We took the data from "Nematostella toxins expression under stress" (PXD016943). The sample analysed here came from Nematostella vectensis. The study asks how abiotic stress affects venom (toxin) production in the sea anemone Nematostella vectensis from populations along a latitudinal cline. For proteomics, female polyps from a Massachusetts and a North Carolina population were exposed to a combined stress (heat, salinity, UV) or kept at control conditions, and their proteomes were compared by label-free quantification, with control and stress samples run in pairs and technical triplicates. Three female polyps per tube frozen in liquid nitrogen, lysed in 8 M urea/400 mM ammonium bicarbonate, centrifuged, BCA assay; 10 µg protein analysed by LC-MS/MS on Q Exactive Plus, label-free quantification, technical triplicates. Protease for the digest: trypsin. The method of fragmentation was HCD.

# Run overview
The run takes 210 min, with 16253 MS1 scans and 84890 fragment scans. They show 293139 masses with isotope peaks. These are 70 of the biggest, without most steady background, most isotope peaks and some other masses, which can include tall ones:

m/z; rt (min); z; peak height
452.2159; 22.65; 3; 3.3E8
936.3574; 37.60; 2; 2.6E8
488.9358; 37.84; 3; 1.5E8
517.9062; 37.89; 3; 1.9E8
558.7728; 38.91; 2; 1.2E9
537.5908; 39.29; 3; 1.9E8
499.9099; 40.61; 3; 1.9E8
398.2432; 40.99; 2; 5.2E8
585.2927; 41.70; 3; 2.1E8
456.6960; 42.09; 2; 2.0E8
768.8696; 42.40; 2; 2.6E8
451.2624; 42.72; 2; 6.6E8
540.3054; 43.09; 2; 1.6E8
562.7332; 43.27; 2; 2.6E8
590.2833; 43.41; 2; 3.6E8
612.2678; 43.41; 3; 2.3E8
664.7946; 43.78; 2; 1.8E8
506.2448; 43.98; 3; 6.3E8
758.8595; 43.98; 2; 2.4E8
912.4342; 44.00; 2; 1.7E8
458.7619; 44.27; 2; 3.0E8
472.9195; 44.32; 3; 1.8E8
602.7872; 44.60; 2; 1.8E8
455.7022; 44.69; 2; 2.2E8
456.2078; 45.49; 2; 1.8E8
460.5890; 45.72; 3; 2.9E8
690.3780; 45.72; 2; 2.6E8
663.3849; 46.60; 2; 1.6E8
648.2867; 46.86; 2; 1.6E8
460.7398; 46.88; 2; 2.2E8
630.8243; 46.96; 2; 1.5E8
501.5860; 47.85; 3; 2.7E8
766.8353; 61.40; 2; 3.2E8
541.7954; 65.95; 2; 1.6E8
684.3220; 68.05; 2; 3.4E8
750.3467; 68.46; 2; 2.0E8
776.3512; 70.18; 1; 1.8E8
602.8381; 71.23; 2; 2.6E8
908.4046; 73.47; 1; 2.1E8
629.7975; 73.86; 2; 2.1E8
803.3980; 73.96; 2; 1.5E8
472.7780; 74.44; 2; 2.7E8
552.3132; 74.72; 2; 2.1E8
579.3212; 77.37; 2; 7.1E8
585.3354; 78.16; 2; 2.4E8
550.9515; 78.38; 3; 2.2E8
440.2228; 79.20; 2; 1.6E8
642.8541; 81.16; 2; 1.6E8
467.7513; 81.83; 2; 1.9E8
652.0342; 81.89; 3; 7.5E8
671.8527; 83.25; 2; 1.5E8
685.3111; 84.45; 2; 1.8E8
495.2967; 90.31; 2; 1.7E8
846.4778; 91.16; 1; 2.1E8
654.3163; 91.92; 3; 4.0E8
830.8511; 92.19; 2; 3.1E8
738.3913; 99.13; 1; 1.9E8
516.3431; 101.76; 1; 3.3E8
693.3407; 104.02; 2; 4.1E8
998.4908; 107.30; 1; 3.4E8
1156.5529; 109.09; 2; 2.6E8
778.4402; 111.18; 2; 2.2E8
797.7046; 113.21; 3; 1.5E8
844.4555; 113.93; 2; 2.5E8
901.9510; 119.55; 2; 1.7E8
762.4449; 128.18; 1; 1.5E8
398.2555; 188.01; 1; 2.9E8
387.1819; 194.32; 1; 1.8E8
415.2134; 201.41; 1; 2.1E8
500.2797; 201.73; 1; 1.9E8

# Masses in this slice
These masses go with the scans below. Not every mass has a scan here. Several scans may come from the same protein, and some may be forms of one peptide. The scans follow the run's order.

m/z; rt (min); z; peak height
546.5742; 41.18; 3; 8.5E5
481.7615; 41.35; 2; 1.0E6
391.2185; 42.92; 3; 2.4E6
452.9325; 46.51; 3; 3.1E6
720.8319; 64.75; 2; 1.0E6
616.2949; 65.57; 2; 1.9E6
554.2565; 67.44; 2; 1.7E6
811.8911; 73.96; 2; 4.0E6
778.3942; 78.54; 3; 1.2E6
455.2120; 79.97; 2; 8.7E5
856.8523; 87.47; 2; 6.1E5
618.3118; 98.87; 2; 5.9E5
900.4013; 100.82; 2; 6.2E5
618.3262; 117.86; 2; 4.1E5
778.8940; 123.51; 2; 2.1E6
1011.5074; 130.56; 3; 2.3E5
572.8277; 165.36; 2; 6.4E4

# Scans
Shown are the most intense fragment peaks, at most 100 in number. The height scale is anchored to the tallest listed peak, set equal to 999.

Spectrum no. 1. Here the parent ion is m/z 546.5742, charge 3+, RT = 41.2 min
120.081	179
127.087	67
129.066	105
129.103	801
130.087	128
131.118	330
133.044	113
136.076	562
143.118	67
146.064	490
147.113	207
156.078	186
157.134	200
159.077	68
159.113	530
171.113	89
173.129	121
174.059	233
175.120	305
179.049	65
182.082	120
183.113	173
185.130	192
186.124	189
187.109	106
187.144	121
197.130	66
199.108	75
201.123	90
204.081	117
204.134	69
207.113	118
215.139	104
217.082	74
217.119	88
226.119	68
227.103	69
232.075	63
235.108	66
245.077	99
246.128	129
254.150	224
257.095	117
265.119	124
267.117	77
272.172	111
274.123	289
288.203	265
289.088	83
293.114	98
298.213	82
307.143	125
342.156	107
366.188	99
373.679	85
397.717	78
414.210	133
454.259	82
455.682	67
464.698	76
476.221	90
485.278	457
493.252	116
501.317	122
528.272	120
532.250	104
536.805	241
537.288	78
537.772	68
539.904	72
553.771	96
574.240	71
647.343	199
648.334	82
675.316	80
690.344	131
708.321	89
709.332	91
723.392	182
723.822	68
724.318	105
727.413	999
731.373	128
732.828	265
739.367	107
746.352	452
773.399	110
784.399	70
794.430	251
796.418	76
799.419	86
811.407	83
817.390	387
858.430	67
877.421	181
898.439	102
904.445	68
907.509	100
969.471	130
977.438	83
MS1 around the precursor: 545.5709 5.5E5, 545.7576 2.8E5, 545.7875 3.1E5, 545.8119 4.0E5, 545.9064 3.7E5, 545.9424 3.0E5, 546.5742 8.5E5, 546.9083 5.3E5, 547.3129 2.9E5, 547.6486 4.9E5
Annotation:
175.120 → y1+
288.203 → y2+
647.343 → y5+
784.399 → y6+
898.439 → y7+
969.471 → y8+
553.771 → y9++
675.316 → y11++
732.828 → y12++
174.059 → b1+
289.088 → b2+
723.822 → y12-H2O++
724.318 → y12-NH3++
146.064 → a1+
Candidates:
1) (ac)-MDENHANHTEELR - confident, 99%
From: Amine oxidase (NEMVEDRAFT_v1g229539, A7S6X6)

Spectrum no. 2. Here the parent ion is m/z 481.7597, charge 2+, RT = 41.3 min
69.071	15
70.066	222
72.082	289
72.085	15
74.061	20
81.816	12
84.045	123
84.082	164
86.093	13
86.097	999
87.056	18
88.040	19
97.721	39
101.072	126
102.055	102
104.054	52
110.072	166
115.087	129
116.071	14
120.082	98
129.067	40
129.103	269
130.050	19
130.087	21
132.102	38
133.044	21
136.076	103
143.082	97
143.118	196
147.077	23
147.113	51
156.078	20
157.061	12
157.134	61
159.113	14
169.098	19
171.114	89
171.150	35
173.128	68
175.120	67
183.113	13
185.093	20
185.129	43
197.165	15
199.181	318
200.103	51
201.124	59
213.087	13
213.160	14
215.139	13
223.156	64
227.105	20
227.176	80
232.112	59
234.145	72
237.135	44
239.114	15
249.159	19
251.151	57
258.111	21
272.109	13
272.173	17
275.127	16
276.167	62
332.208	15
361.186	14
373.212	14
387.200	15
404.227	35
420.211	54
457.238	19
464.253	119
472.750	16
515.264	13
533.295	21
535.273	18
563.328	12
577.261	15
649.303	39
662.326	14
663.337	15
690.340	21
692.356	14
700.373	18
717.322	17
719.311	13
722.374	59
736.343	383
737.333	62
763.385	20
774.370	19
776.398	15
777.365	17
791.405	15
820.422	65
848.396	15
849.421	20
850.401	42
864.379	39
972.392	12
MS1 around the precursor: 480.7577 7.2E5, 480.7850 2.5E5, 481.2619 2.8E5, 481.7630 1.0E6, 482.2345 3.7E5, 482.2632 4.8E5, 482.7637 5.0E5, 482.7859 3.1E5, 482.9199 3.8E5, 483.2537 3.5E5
Annotation:
175.120 → y1+
404.227 → y4+
535.273 → y5+
736.343 → y7+
849.421 → y8+
227.176 → b2+
387.200 → y4-NH3+
719.311 → y7-NH3+
199.181 → a2+
472.750 → prec-H2O++
74.061 → imm T
86.097 → imm L/I
87.056 → imm N
104.054 → imm M
Candidates:
1) IISNMATGR - confident, 98%
From: Clathrin/coatomer adaptor adaptin-like N-terminal domain-containing protein (NEMVEDRAFT_v1g134675, A7SW11)

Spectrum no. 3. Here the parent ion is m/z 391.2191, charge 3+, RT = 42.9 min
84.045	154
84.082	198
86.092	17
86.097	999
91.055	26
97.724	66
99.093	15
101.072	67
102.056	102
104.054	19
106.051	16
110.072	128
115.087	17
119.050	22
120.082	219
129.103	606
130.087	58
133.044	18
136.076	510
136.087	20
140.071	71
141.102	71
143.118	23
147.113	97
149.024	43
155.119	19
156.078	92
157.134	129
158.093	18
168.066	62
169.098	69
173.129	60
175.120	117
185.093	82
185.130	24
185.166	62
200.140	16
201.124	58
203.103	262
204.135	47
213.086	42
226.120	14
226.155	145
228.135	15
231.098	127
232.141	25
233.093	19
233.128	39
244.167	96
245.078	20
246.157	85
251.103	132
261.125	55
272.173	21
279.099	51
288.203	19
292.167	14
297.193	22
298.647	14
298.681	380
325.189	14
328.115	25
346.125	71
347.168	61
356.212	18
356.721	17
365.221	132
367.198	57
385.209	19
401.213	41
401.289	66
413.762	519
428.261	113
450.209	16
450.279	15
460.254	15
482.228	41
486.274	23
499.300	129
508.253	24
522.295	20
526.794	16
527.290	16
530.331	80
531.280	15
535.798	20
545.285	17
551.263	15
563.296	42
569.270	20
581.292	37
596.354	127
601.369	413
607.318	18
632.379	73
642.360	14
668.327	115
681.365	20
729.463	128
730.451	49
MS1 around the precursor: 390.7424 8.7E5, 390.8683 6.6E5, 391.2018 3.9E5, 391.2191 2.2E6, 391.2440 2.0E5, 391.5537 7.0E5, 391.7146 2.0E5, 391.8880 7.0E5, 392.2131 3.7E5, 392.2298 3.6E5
Annotation:
175.120 → y1+
288.203 → y2+
401.289 → y3+
530.331 → y4+
601.369 → y5+
729.463 → y6+
413.762 → y7++
535.798 → y9++
231.098 → b2+
346.125 → b3+
158.093 → y1-NH3+
356.721 → y6-NH3++
526.794 → y9-H2O++
213.086 → b2-H2O+
328.115 → b3-H2O+
203.103 → a2+
385.209 → prec-H2O+++
297.193 → int(PKA)
84.045 → imm E-H2O
84.082 → imm K-NH3
86.097 → imm L/I
102.056 → imm E
Candidates:
1) TEDPKAELIR - confident, 99%
From: Acyl-CoA synthetase short-chain family member 3, mitochondrial (NEMVEDRAFT_v1g158601, A7RH51)

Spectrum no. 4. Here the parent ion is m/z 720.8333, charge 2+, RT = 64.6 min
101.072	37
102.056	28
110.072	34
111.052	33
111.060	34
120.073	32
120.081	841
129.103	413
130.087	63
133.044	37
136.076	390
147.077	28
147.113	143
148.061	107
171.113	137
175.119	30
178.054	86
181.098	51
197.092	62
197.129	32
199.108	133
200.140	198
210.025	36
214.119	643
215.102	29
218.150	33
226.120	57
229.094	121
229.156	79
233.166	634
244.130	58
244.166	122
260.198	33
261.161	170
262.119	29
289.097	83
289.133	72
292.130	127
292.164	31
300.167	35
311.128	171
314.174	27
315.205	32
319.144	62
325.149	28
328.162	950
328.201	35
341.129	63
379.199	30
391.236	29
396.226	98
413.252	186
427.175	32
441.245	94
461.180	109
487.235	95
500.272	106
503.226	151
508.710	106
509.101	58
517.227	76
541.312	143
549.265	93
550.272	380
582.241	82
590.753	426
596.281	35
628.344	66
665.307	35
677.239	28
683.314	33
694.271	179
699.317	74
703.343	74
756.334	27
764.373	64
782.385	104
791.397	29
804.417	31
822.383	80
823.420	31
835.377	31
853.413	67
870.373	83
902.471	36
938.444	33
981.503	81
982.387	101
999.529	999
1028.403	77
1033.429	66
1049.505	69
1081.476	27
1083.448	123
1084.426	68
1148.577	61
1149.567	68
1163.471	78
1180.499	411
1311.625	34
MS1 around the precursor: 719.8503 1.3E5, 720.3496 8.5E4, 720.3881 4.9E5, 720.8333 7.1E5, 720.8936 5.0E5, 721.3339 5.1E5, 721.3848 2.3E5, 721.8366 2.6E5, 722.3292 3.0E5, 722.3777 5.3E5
Annotation: none
Candidates: not identified

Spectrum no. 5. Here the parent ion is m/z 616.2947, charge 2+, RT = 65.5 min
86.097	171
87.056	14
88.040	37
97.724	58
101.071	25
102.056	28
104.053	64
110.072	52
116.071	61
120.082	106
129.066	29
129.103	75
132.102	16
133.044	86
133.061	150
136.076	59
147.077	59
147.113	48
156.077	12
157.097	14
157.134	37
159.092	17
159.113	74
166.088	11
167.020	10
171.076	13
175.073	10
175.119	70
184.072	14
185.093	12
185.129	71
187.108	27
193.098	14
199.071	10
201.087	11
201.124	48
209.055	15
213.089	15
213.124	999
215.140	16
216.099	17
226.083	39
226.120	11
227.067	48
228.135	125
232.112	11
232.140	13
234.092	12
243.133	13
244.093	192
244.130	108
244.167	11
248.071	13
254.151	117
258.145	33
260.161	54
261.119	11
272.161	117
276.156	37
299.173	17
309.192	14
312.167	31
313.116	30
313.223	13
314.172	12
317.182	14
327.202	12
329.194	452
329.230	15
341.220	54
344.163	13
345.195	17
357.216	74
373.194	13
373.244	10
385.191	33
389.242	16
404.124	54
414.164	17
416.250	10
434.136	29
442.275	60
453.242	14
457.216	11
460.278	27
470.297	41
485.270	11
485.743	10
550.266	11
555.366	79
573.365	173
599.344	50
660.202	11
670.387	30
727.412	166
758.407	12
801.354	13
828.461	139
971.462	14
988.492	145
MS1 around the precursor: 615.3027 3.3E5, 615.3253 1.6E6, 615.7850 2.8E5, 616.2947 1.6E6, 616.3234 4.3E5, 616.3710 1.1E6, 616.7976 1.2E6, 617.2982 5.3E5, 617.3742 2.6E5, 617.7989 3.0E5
Annotation:
175.119 → y1+
232.140 → y2+
329.194 → y3+
442.275 → y4+
555.366 → y5+
670.387 → y6+
727.412 → y7+
828.461 → y8+
988.492 → y9+
244.093 → b2+
404.124 → b3+
312.167 → y3-NH3+
971.462 → y9-NH3+
485.743 → y9-H2O++
550.266 → y10-NH3++
226.083 → b2-H2O+
227.067 → b2-NH3+
88.040 → a1+
216.099 → a2+
434.136 → int(C(cam)TGD)
86.097 → imm L/I
101.071 → imm Q
133.044 → imm C(cam)
Candidates:
1) DQC(cam)TGDIIPGR - confident, 99%
From: Acyl-CoA synthetase short-chain family member 3, mitochondrial (NEMVEDRAFT_v1g158601, A7RH51)

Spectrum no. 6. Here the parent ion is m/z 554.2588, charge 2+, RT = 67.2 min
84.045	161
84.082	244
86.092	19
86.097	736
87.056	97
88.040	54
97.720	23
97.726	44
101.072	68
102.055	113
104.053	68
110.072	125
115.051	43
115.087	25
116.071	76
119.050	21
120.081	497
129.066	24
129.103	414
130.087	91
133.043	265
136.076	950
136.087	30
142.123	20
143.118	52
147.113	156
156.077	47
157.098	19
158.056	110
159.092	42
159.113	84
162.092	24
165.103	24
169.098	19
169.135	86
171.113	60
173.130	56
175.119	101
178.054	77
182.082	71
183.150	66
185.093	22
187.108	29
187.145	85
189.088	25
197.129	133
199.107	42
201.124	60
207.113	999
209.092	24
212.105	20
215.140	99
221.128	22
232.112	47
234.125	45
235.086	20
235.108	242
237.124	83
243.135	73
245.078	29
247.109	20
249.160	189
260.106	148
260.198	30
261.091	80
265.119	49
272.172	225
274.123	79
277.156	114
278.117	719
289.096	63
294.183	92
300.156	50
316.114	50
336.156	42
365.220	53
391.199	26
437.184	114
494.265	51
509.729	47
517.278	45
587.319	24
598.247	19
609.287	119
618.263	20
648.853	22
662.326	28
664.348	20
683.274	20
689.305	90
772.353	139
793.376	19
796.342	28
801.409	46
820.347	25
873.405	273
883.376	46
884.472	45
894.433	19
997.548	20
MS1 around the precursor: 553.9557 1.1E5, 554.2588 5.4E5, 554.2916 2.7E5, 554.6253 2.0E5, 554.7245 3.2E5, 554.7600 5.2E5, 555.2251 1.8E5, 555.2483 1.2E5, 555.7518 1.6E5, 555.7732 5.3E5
Annotation:
147.113 → y1+
294.183 → y2+
365.220 → y3+
494.265 → y4+
609.287 → y5+
772.353 → y6+
873.405 → y7+
235.108 → b2+
336.156 → b3+
129.103 → y1-H2O+
130.087 → y1-NH3+
277.156 → y2-NH3+
509.729 → y8-H2O++
207.113 → a2+
316.114 → int(DEA)
84.045 → imm E-H2O
84.082 → imm K-NH3
88.040 → imm D
102.055 → imm E
120.081 → imm F
136.076 → imm Y
Candidates:
1) AYTYDEAFK - confident, 99%
From: Acyl-CoA synthetase short-chain family member 3, mitochondrial (NEMVEDRAFT_v1g158601, A7RH51)

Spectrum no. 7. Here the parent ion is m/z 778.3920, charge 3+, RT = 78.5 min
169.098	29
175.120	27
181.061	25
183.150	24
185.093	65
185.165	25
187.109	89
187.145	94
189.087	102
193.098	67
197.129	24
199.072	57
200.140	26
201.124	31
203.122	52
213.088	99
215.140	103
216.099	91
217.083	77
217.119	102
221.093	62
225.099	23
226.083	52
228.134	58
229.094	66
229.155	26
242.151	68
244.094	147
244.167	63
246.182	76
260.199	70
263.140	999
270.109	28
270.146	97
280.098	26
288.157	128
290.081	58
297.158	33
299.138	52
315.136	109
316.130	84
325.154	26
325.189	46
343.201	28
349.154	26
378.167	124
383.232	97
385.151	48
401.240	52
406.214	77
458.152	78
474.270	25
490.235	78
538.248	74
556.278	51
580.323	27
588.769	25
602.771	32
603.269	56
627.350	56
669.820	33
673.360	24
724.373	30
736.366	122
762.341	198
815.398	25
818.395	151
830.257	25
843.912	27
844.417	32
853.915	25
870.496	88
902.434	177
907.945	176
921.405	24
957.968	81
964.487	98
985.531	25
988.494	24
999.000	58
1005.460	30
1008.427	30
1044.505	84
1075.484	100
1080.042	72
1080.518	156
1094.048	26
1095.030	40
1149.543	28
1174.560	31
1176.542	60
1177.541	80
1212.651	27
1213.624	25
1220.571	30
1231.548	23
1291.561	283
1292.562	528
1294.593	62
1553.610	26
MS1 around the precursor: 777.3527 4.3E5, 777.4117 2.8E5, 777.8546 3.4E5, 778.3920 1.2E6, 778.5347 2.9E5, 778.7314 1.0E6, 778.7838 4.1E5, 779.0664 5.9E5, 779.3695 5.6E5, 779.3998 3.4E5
Annotation:
246.182 → y2+
406.214 → y3+
580.323 → y10++
673.360 → y12++
853.915 → y15++
627.350 → b5+
988.494 → b8+
1174.560 → b10+
815.398 → b14++
843.912 → b15++
907.945 → b16++
964.487 → b17++
1044.505 → b18++
1094.048 → b19++
229.155 → y2-NH3+
985.531 → y9-H2O+
902.434 → y16-H2O++
844.417 → b15++ iso1
Candidates:
1) ILREDMTEADRGELGQIC(cam)VK - fairly confident, 90%
From: Acyl-CoA synthetase short-chain family member 3, mitochondrial (NEMVEDRAFT_v1g158601, A7RH51)

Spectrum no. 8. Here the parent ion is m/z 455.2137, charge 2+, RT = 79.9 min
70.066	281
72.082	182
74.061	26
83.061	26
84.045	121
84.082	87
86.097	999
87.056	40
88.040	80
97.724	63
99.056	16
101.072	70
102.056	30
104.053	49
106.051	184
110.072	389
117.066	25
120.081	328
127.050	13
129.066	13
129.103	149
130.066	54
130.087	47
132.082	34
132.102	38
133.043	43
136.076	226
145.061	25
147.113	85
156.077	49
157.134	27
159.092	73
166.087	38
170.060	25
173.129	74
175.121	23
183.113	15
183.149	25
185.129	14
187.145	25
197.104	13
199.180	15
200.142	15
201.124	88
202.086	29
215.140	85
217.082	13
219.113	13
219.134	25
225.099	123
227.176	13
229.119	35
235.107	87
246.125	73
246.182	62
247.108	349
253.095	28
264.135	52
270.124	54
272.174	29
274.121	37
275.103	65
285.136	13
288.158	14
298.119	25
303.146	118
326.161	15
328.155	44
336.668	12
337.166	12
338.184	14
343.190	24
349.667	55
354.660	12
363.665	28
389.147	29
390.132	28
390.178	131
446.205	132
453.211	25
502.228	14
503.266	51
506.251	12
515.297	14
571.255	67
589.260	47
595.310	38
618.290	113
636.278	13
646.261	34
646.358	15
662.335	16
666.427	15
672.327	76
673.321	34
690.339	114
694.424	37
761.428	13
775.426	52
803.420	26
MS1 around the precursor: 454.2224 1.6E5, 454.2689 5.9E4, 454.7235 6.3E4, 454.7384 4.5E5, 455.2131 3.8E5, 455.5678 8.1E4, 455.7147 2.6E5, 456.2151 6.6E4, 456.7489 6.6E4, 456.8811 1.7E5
Annotation:
166.087 → y1+
303.146 → y2+
390.178 → y3+
503.266 → y4+
618.290 → y5+
285.136 → y2-H2O+
274.121 → b2-H2O+
275.103 → b2-NH3+
389.147 → b3-H2O+
390.132 → b3-NH3+
502.228 → b4-H2O+
589.260 → b5-H2O+
363.665 → b6-H2O++
101.072 → a1+
264.135 → a2+
446.205 → prec-H2O++
173.129 → int(LS-CO)
183.113 → int(LS-H2O)
197.104 → int(SH-CO)
201.124 → int(LS)
225.099 → int(SH)
229.119 → int(DL)
338.184 → int(LSH)
453.211 → int(DLSH)
84.045 → imm Q-NH3
86.097 → imm L/I
88.040 → imm D
110.072 → imm H
120.081 → imm F
136.076 → imm Y
Candidates:
1) QYDLSHF - fairly confident, 90%
From: Acyl-CoA synthetase short-chain family member 3, mitochondrial (NEMVEDRAFT_v1g158601, A7RH51)

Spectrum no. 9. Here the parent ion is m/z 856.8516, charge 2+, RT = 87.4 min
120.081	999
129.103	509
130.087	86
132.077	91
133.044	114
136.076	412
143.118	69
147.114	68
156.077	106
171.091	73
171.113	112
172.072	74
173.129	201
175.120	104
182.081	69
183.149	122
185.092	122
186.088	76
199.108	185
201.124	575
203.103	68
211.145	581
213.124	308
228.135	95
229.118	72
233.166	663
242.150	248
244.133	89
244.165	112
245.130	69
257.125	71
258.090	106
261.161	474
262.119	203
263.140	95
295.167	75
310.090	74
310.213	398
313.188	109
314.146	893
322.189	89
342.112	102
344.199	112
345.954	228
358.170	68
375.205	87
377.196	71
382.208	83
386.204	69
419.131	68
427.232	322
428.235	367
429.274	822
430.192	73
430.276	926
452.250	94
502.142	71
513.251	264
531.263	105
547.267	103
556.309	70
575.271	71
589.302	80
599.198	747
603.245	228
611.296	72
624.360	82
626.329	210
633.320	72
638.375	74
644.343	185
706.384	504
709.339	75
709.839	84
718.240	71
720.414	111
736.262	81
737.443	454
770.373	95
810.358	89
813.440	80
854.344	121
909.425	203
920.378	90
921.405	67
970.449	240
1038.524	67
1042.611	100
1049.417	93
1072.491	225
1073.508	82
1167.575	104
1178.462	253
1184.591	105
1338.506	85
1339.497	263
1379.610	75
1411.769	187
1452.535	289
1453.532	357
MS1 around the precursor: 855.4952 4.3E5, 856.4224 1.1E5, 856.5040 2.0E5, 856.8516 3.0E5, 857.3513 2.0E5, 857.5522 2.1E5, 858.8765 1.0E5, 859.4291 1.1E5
Annotation:
182.081 → y1+
342.112 → y2+
502.142 → y3+
599.198 → y4+
736.262 → y5+
920.378 → y7+
1049.417 → y8+
1178.462 → y9+
1338.506 → y10+
1452.535 → y11+
261.161 → b2+
375.205 → b3+
358.170 → b3-NH3+
233.166 → a2+
322.189 → int(ALH)
120.081 → imm F
133.044 → imm C(cam)
136.076 → imm Y
1453.532 → y11+ iso1
Candidates:
1) IFNC(cam)EEALHPC(cam)C(cam)Y - confident, 99%
From: Amine oxidase (NEMVEDRAFT_v1g229539, A7S6X6)

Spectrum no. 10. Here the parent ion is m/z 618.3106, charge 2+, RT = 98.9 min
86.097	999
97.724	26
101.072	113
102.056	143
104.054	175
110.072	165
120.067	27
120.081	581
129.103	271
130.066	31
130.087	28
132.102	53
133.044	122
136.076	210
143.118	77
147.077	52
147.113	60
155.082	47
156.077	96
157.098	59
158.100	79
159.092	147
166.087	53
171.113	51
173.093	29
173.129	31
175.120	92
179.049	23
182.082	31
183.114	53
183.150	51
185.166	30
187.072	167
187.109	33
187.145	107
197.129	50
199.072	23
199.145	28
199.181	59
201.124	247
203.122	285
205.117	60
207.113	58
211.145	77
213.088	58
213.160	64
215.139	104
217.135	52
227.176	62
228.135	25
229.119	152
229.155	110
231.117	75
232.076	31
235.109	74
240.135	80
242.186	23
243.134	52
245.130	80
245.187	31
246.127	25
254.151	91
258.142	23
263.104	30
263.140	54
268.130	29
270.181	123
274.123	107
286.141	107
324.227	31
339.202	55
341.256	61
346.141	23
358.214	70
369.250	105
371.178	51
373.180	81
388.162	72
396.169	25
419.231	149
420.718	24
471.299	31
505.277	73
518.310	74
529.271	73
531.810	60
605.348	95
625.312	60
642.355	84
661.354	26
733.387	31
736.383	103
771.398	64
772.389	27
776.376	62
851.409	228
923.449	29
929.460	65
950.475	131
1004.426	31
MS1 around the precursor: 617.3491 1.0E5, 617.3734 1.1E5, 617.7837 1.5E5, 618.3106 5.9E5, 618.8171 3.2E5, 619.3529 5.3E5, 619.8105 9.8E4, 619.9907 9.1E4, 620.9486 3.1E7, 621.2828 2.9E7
Annotation:
175.120 → y1+
518.310 → y4+
605.348 → y5+
736.383 → y6+
851.409 → y7+
950.475 → y8+
187.072 → b2+
286.141 → b3+
268.130 → b3-H2O+
102.056 → a1+
258.142 → a3+
346.141 → int(VDM)
104.054 → imm M
120.081 → imm F
Candidates:
1) EGVVDMSPFVR - confident, 99%
From: Clathrin/coatomer adaptor adaptin-like N-terminal domain-containing protein (NEMVEDRAFT_v1g134675, A7SW11)

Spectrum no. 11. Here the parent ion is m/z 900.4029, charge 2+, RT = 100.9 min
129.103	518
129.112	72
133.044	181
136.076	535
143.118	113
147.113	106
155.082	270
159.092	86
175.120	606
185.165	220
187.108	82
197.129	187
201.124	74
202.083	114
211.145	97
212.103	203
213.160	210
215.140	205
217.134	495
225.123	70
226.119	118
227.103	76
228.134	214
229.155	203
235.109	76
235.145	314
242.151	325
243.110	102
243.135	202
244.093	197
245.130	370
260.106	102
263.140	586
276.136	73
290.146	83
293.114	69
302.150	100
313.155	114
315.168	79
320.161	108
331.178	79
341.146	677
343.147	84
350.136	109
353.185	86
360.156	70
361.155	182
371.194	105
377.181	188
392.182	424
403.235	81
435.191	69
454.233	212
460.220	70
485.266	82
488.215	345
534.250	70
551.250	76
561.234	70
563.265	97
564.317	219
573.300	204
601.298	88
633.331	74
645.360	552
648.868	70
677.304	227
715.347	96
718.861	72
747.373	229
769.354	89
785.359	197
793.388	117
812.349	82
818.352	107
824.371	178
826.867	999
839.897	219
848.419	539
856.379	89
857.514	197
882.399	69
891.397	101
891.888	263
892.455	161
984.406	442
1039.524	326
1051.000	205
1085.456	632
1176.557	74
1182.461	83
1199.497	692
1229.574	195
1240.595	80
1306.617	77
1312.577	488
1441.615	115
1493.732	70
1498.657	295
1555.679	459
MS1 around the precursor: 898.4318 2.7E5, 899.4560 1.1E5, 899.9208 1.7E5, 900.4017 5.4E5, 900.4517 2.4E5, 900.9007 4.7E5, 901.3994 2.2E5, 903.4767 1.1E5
Annotation:
175.120 → y1+
290.146 → y2+
403.235 → y3+
563.265 → y4+
677.304 → y5+
824.371 → y6+
984.406 → y7+
1085.456 → y8+
1199.497 → y9+
1312.577 → y10+
1441.615 → y11+
1498.657 → y12+
1555.679 → y13+
826.867 → y14++
245.130 → b2+
302.150 → b3+
488.215 → b5+
601.298 → b6+
715.347 → b7+
1182.461 → y9-NH3+
818.352 → y14-NH3++
217.134 → a2+
460.220 → a5+
891.397 → prec-H2O++
891.888 → prec-NH3++
212.103 → int(PGG)
244.093 → int(GGE)
341.146 → int(PGGE)
454.233 → int(PGGEL)
133.044 → imm C(cam)
Candidates:
1) FPGGELNTC(cam)FNC(cam)LDR - confident, 99%
From: Acyl-CoA synthetase short-chain family member 3, mitochondrial (NEMVEDRAFT_v1g158601, A7RH51)

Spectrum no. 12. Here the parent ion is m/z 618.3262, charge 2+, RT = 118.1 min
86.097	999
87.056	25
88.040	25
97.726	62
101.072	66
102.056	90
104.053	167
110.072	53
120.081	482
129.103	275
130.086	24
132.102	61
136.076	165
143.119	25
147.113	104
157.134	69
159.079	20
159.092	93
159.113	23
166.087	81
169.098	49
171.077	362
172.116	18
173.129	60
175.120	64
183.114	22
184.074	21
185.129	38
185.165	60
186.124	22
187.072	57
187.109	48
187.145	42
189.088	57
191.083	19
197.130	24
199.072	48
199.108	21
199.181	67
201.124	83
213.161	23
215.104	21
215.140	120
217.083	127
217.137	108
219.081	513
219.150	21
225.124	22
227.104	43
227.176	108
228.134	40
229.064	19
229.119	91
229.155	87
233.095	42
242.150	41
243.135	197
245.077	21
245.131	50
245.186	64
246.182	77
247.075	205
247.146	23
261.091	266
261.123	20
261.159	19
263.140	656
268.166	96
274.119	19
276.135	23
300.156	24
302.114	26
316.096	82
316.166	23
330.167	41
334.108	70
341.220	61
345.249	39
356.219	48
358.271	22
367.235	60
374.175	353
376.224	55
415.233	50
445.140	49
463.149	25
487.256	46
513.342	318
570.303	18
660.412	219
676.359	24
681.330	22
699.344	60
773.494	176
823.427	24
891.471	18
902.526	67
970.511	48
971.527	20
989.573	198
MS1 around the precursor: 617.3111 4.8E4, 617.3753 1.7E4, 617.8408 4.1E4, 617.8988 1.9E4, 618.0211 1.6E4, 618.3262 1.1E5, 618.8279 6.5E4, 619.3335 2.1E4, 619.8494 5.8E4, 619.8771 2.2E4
Annotation:
147.113 → y1+
246.182 → y2+
345.249 → y3+
513.342 → y5+
660.412 → y6+
773.494 → y7+
902.526 → y8+
989.573 → y9+
247.075 → b2+
334.108 → b3+
463.149 → b4+
129.103 → y1-H2O+
130.086 → y1-NH3+
229.155 → y2-NH3+
229.064 → b2-H2O+
316.096 → b3-H2O+
445.140 → b4-H2O+
88.040 → a1+
219.081 → a2+
169.098 → int(PA)
189.088 → int(SE-CO)
199.072 → int(SE-H2O)
215.140 → int(EL-CO)
217.083 → int(SE)
225.124 → int(EL-H2O)
243.135 → int(EL)
245.131 → int(FP)
261.159 → int(LF)
268.166 → int(PAV)
316.166 → int(FPA)
330.167 → int(SEL)
367.235 → int(PAVV)
415.233 → int(FPAV)
487.256 → int(ELFP)
86.097 → imm L/I
102.056 → imm E
104.053 → imm M
120.081 → imm F
Candidates:
1) DMSELFPAVVK - confident, 99%
From: Clathrin/coatomer adaptor adaptin-like N-terminal domain-containing protein (NEMVEDRAFT_v1g134675, A7SW11)

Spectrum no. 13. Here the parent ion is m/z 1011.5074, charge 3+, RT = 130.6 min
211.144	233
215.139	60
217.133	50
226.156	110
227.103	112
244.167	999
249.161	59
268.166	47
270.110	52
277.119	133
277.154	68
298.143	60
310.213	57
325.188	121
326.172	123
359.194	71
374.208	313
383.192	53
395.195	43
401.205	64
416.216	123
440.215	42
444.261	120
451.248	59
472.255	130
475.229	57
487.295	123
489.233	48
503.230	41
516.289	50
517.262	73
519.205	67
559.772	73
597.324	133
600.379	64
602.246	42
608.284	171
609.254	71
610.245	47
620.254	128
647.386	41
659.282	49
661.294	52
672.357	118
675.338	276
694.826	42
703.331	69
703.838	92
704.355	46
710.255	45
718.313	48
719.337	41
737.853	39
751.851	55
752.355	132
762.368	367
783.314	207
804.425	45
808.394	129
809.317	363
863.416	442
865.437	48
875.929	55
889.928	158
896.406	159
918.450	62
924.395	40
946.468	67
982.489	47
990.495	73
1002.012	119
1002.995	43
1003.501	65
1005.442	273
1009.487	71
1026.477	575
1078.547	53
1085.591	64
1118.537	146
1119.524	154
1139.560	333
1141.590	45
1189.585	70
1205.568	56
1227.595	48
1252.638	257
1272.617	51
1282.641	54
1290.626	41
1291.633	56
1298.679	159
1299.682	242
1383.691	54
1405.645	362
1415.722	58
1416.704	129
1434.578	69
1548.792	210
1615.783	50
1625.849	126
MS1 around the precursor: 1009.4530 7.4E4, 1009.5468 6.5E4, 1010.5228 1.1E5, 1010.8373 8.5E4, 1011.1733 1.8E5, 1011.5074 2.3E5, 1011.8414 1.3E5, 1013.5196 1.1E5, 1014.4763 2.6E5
Annotation:
244.167 → y2+
359.194 → y3+
416.216 → y4+
517.262 → y5+
675.338 → y7+
762.368 → y8+
863.416 → y9+
1026.477 → y10+
1139.560 → y11+
1252.638 → y12+
1415.722 → y13+
1625.849 → y15+
298.143 → b3+
710.255 → b6+
809.317 → b7+
1005.442 → b9+
503.230 → b9++
1118.537 → b10+
559.772 → b10++
1189.585 → b11+
1290.626 → b12+
1405.645 → b13+
703.331 → b13++
751.851 → b14++
1615.783 → b15+
808.394 → b15++
889.928 → b16++
946.468 → b17++
1002.995 → b18++
226.156 → y2-H2O+
804.425 → y15-H2O++
1272.617 → b12-H2O+
211.144 → int(PL)
227.103 → int(EP)
249.161 → int(LY-CO)
270.110 → int(GDP)
277.154 → int(LY)
310.213 → int(PVL)
326.172 → int(DPL)
374.208 → int(PLY)
401.205 → int(LATD)
487.295 → int(PLYI)
489.233 → int(DPLY)
597.324 → int(PVLATD)
600.379 → int(PLYIL)
703.838 → b13++ iso1
752.355 → b14++ iso1
1003.501 → b18++ iso1
1291.633 → b12+ iso1
Candidates:
1) AEPHDC(cam)VPVLATDPLYILYTSGTTGDPK with an M+2 precursor - confident, 99%
From: Acyl-CoA synthetase short-chain family member 3, mitochondrial (NEMVEDRAFT_v1g158601, A7RH51)

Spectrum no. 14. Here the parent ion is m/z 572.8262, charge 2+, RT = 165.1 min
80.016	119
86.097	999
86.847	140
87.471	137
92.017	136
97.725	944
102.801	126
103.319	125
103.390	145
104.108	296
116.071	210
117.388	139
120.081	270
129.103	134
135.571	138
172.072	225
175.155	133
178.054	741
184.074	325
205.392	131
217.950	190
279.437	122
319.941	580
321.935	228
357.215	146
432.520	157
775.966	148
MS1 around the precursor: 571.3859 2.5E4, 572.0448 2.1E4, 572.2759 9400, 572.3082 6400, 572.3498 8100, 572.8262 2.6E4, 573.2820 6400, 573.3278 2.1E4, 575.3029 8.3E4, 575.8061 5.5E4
Annotation: none
Candidates: no confident match

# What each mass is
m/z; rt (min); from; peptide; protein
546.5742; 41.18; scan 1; (ac)-MDENHANHTEELR; Amine oxidase (A7S6X6)
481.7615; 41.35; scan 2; IISNMATGR; Clathrin/coatomer adaptor adaptin-like N-terminal domain-containing protein (A7SW11)
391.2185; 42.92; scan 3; TEDPKAELIR; Acyl-CoA synthetase short-chain family member 3, mitochondrial (A7RH51)
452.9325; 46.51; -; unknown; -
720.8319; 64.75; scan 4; unknown; -
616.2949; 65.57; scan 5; DQC(cam)TGDIIPGR; Acyl-CoA synthetase short-chain family member 3, mitochondrial (A7RH51)
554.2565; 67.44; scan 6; AYTYDEAFK; Acyl-CoA synthetase short-chain family member 3, mitochondrial (A7RH51)
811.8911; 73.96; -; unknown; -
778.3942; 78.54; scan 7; ILREDMTEADRGELGQIC(cam)VK; Acyl-CoA synthetase short-chain family member 3, mitochondrial (A7RH51)
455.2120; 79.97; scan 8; QYDLSHF; Acyl-CoA synthetase short-chain family member 3, mitochondrial (A7RH51)
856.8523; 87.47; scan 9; IFNC(cam)EEALHPC(cam)C(cam)Y; Amine oxidase (A7S6X6)
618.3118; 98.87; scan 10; EGVVDMSPFVR; Clathrin/coatomer adaptor adaptin-like N-terminal domain-containing protein (A7SW11)
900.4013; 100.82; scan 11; FPGGELNTC(cam)FNC(cam)LDR; Acyl-CoA synthetase short-chain family member 3, mitochondrial (A7RH51)
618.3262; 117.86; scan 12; DMSELFPAVVK; Clathrin/coatomer adaptor adaptin-like N-terminal domain-containing protein (A7SW11)
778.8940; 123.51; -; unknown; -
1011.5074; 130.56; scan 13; AEPHDC(cam)VPVLATDPLYILYTSGTTGDPK with an M+2 precursor; Acyl-CoA synthetase short-chain family member 3, mitochondrial (A7RH51)
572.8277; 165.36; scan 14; unknown; -

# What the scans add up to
- Scans 1 and 9: 2 peptides of Amine oxidase (NEMVEDRAFT_v1g229539, A7S6X6). These scans cover residues 1-13 and 380-392 of its 519 residues.
- Scans 2, 10 and 12: 3 peptides of Clathrin/coatomer adaptor adaptin-like N-terminal domain-containing protein (NEMVEDRAFT_v1g134675, A7SW11). These scans cover residues 44-63 and 135-145 of its 378 residues.
- Scans 3, 5, 6, 7, 8, 11 and 13: 7 peptides of Acyl-CoA synthetase short-chain family member 3, mitochondrial (NEMVEDRAFT_v1g158601, A7RH51). These scans cover residues 54-62, 100-114, 253-263, 274-301, 396-412 and 480-499 of its 696 residues.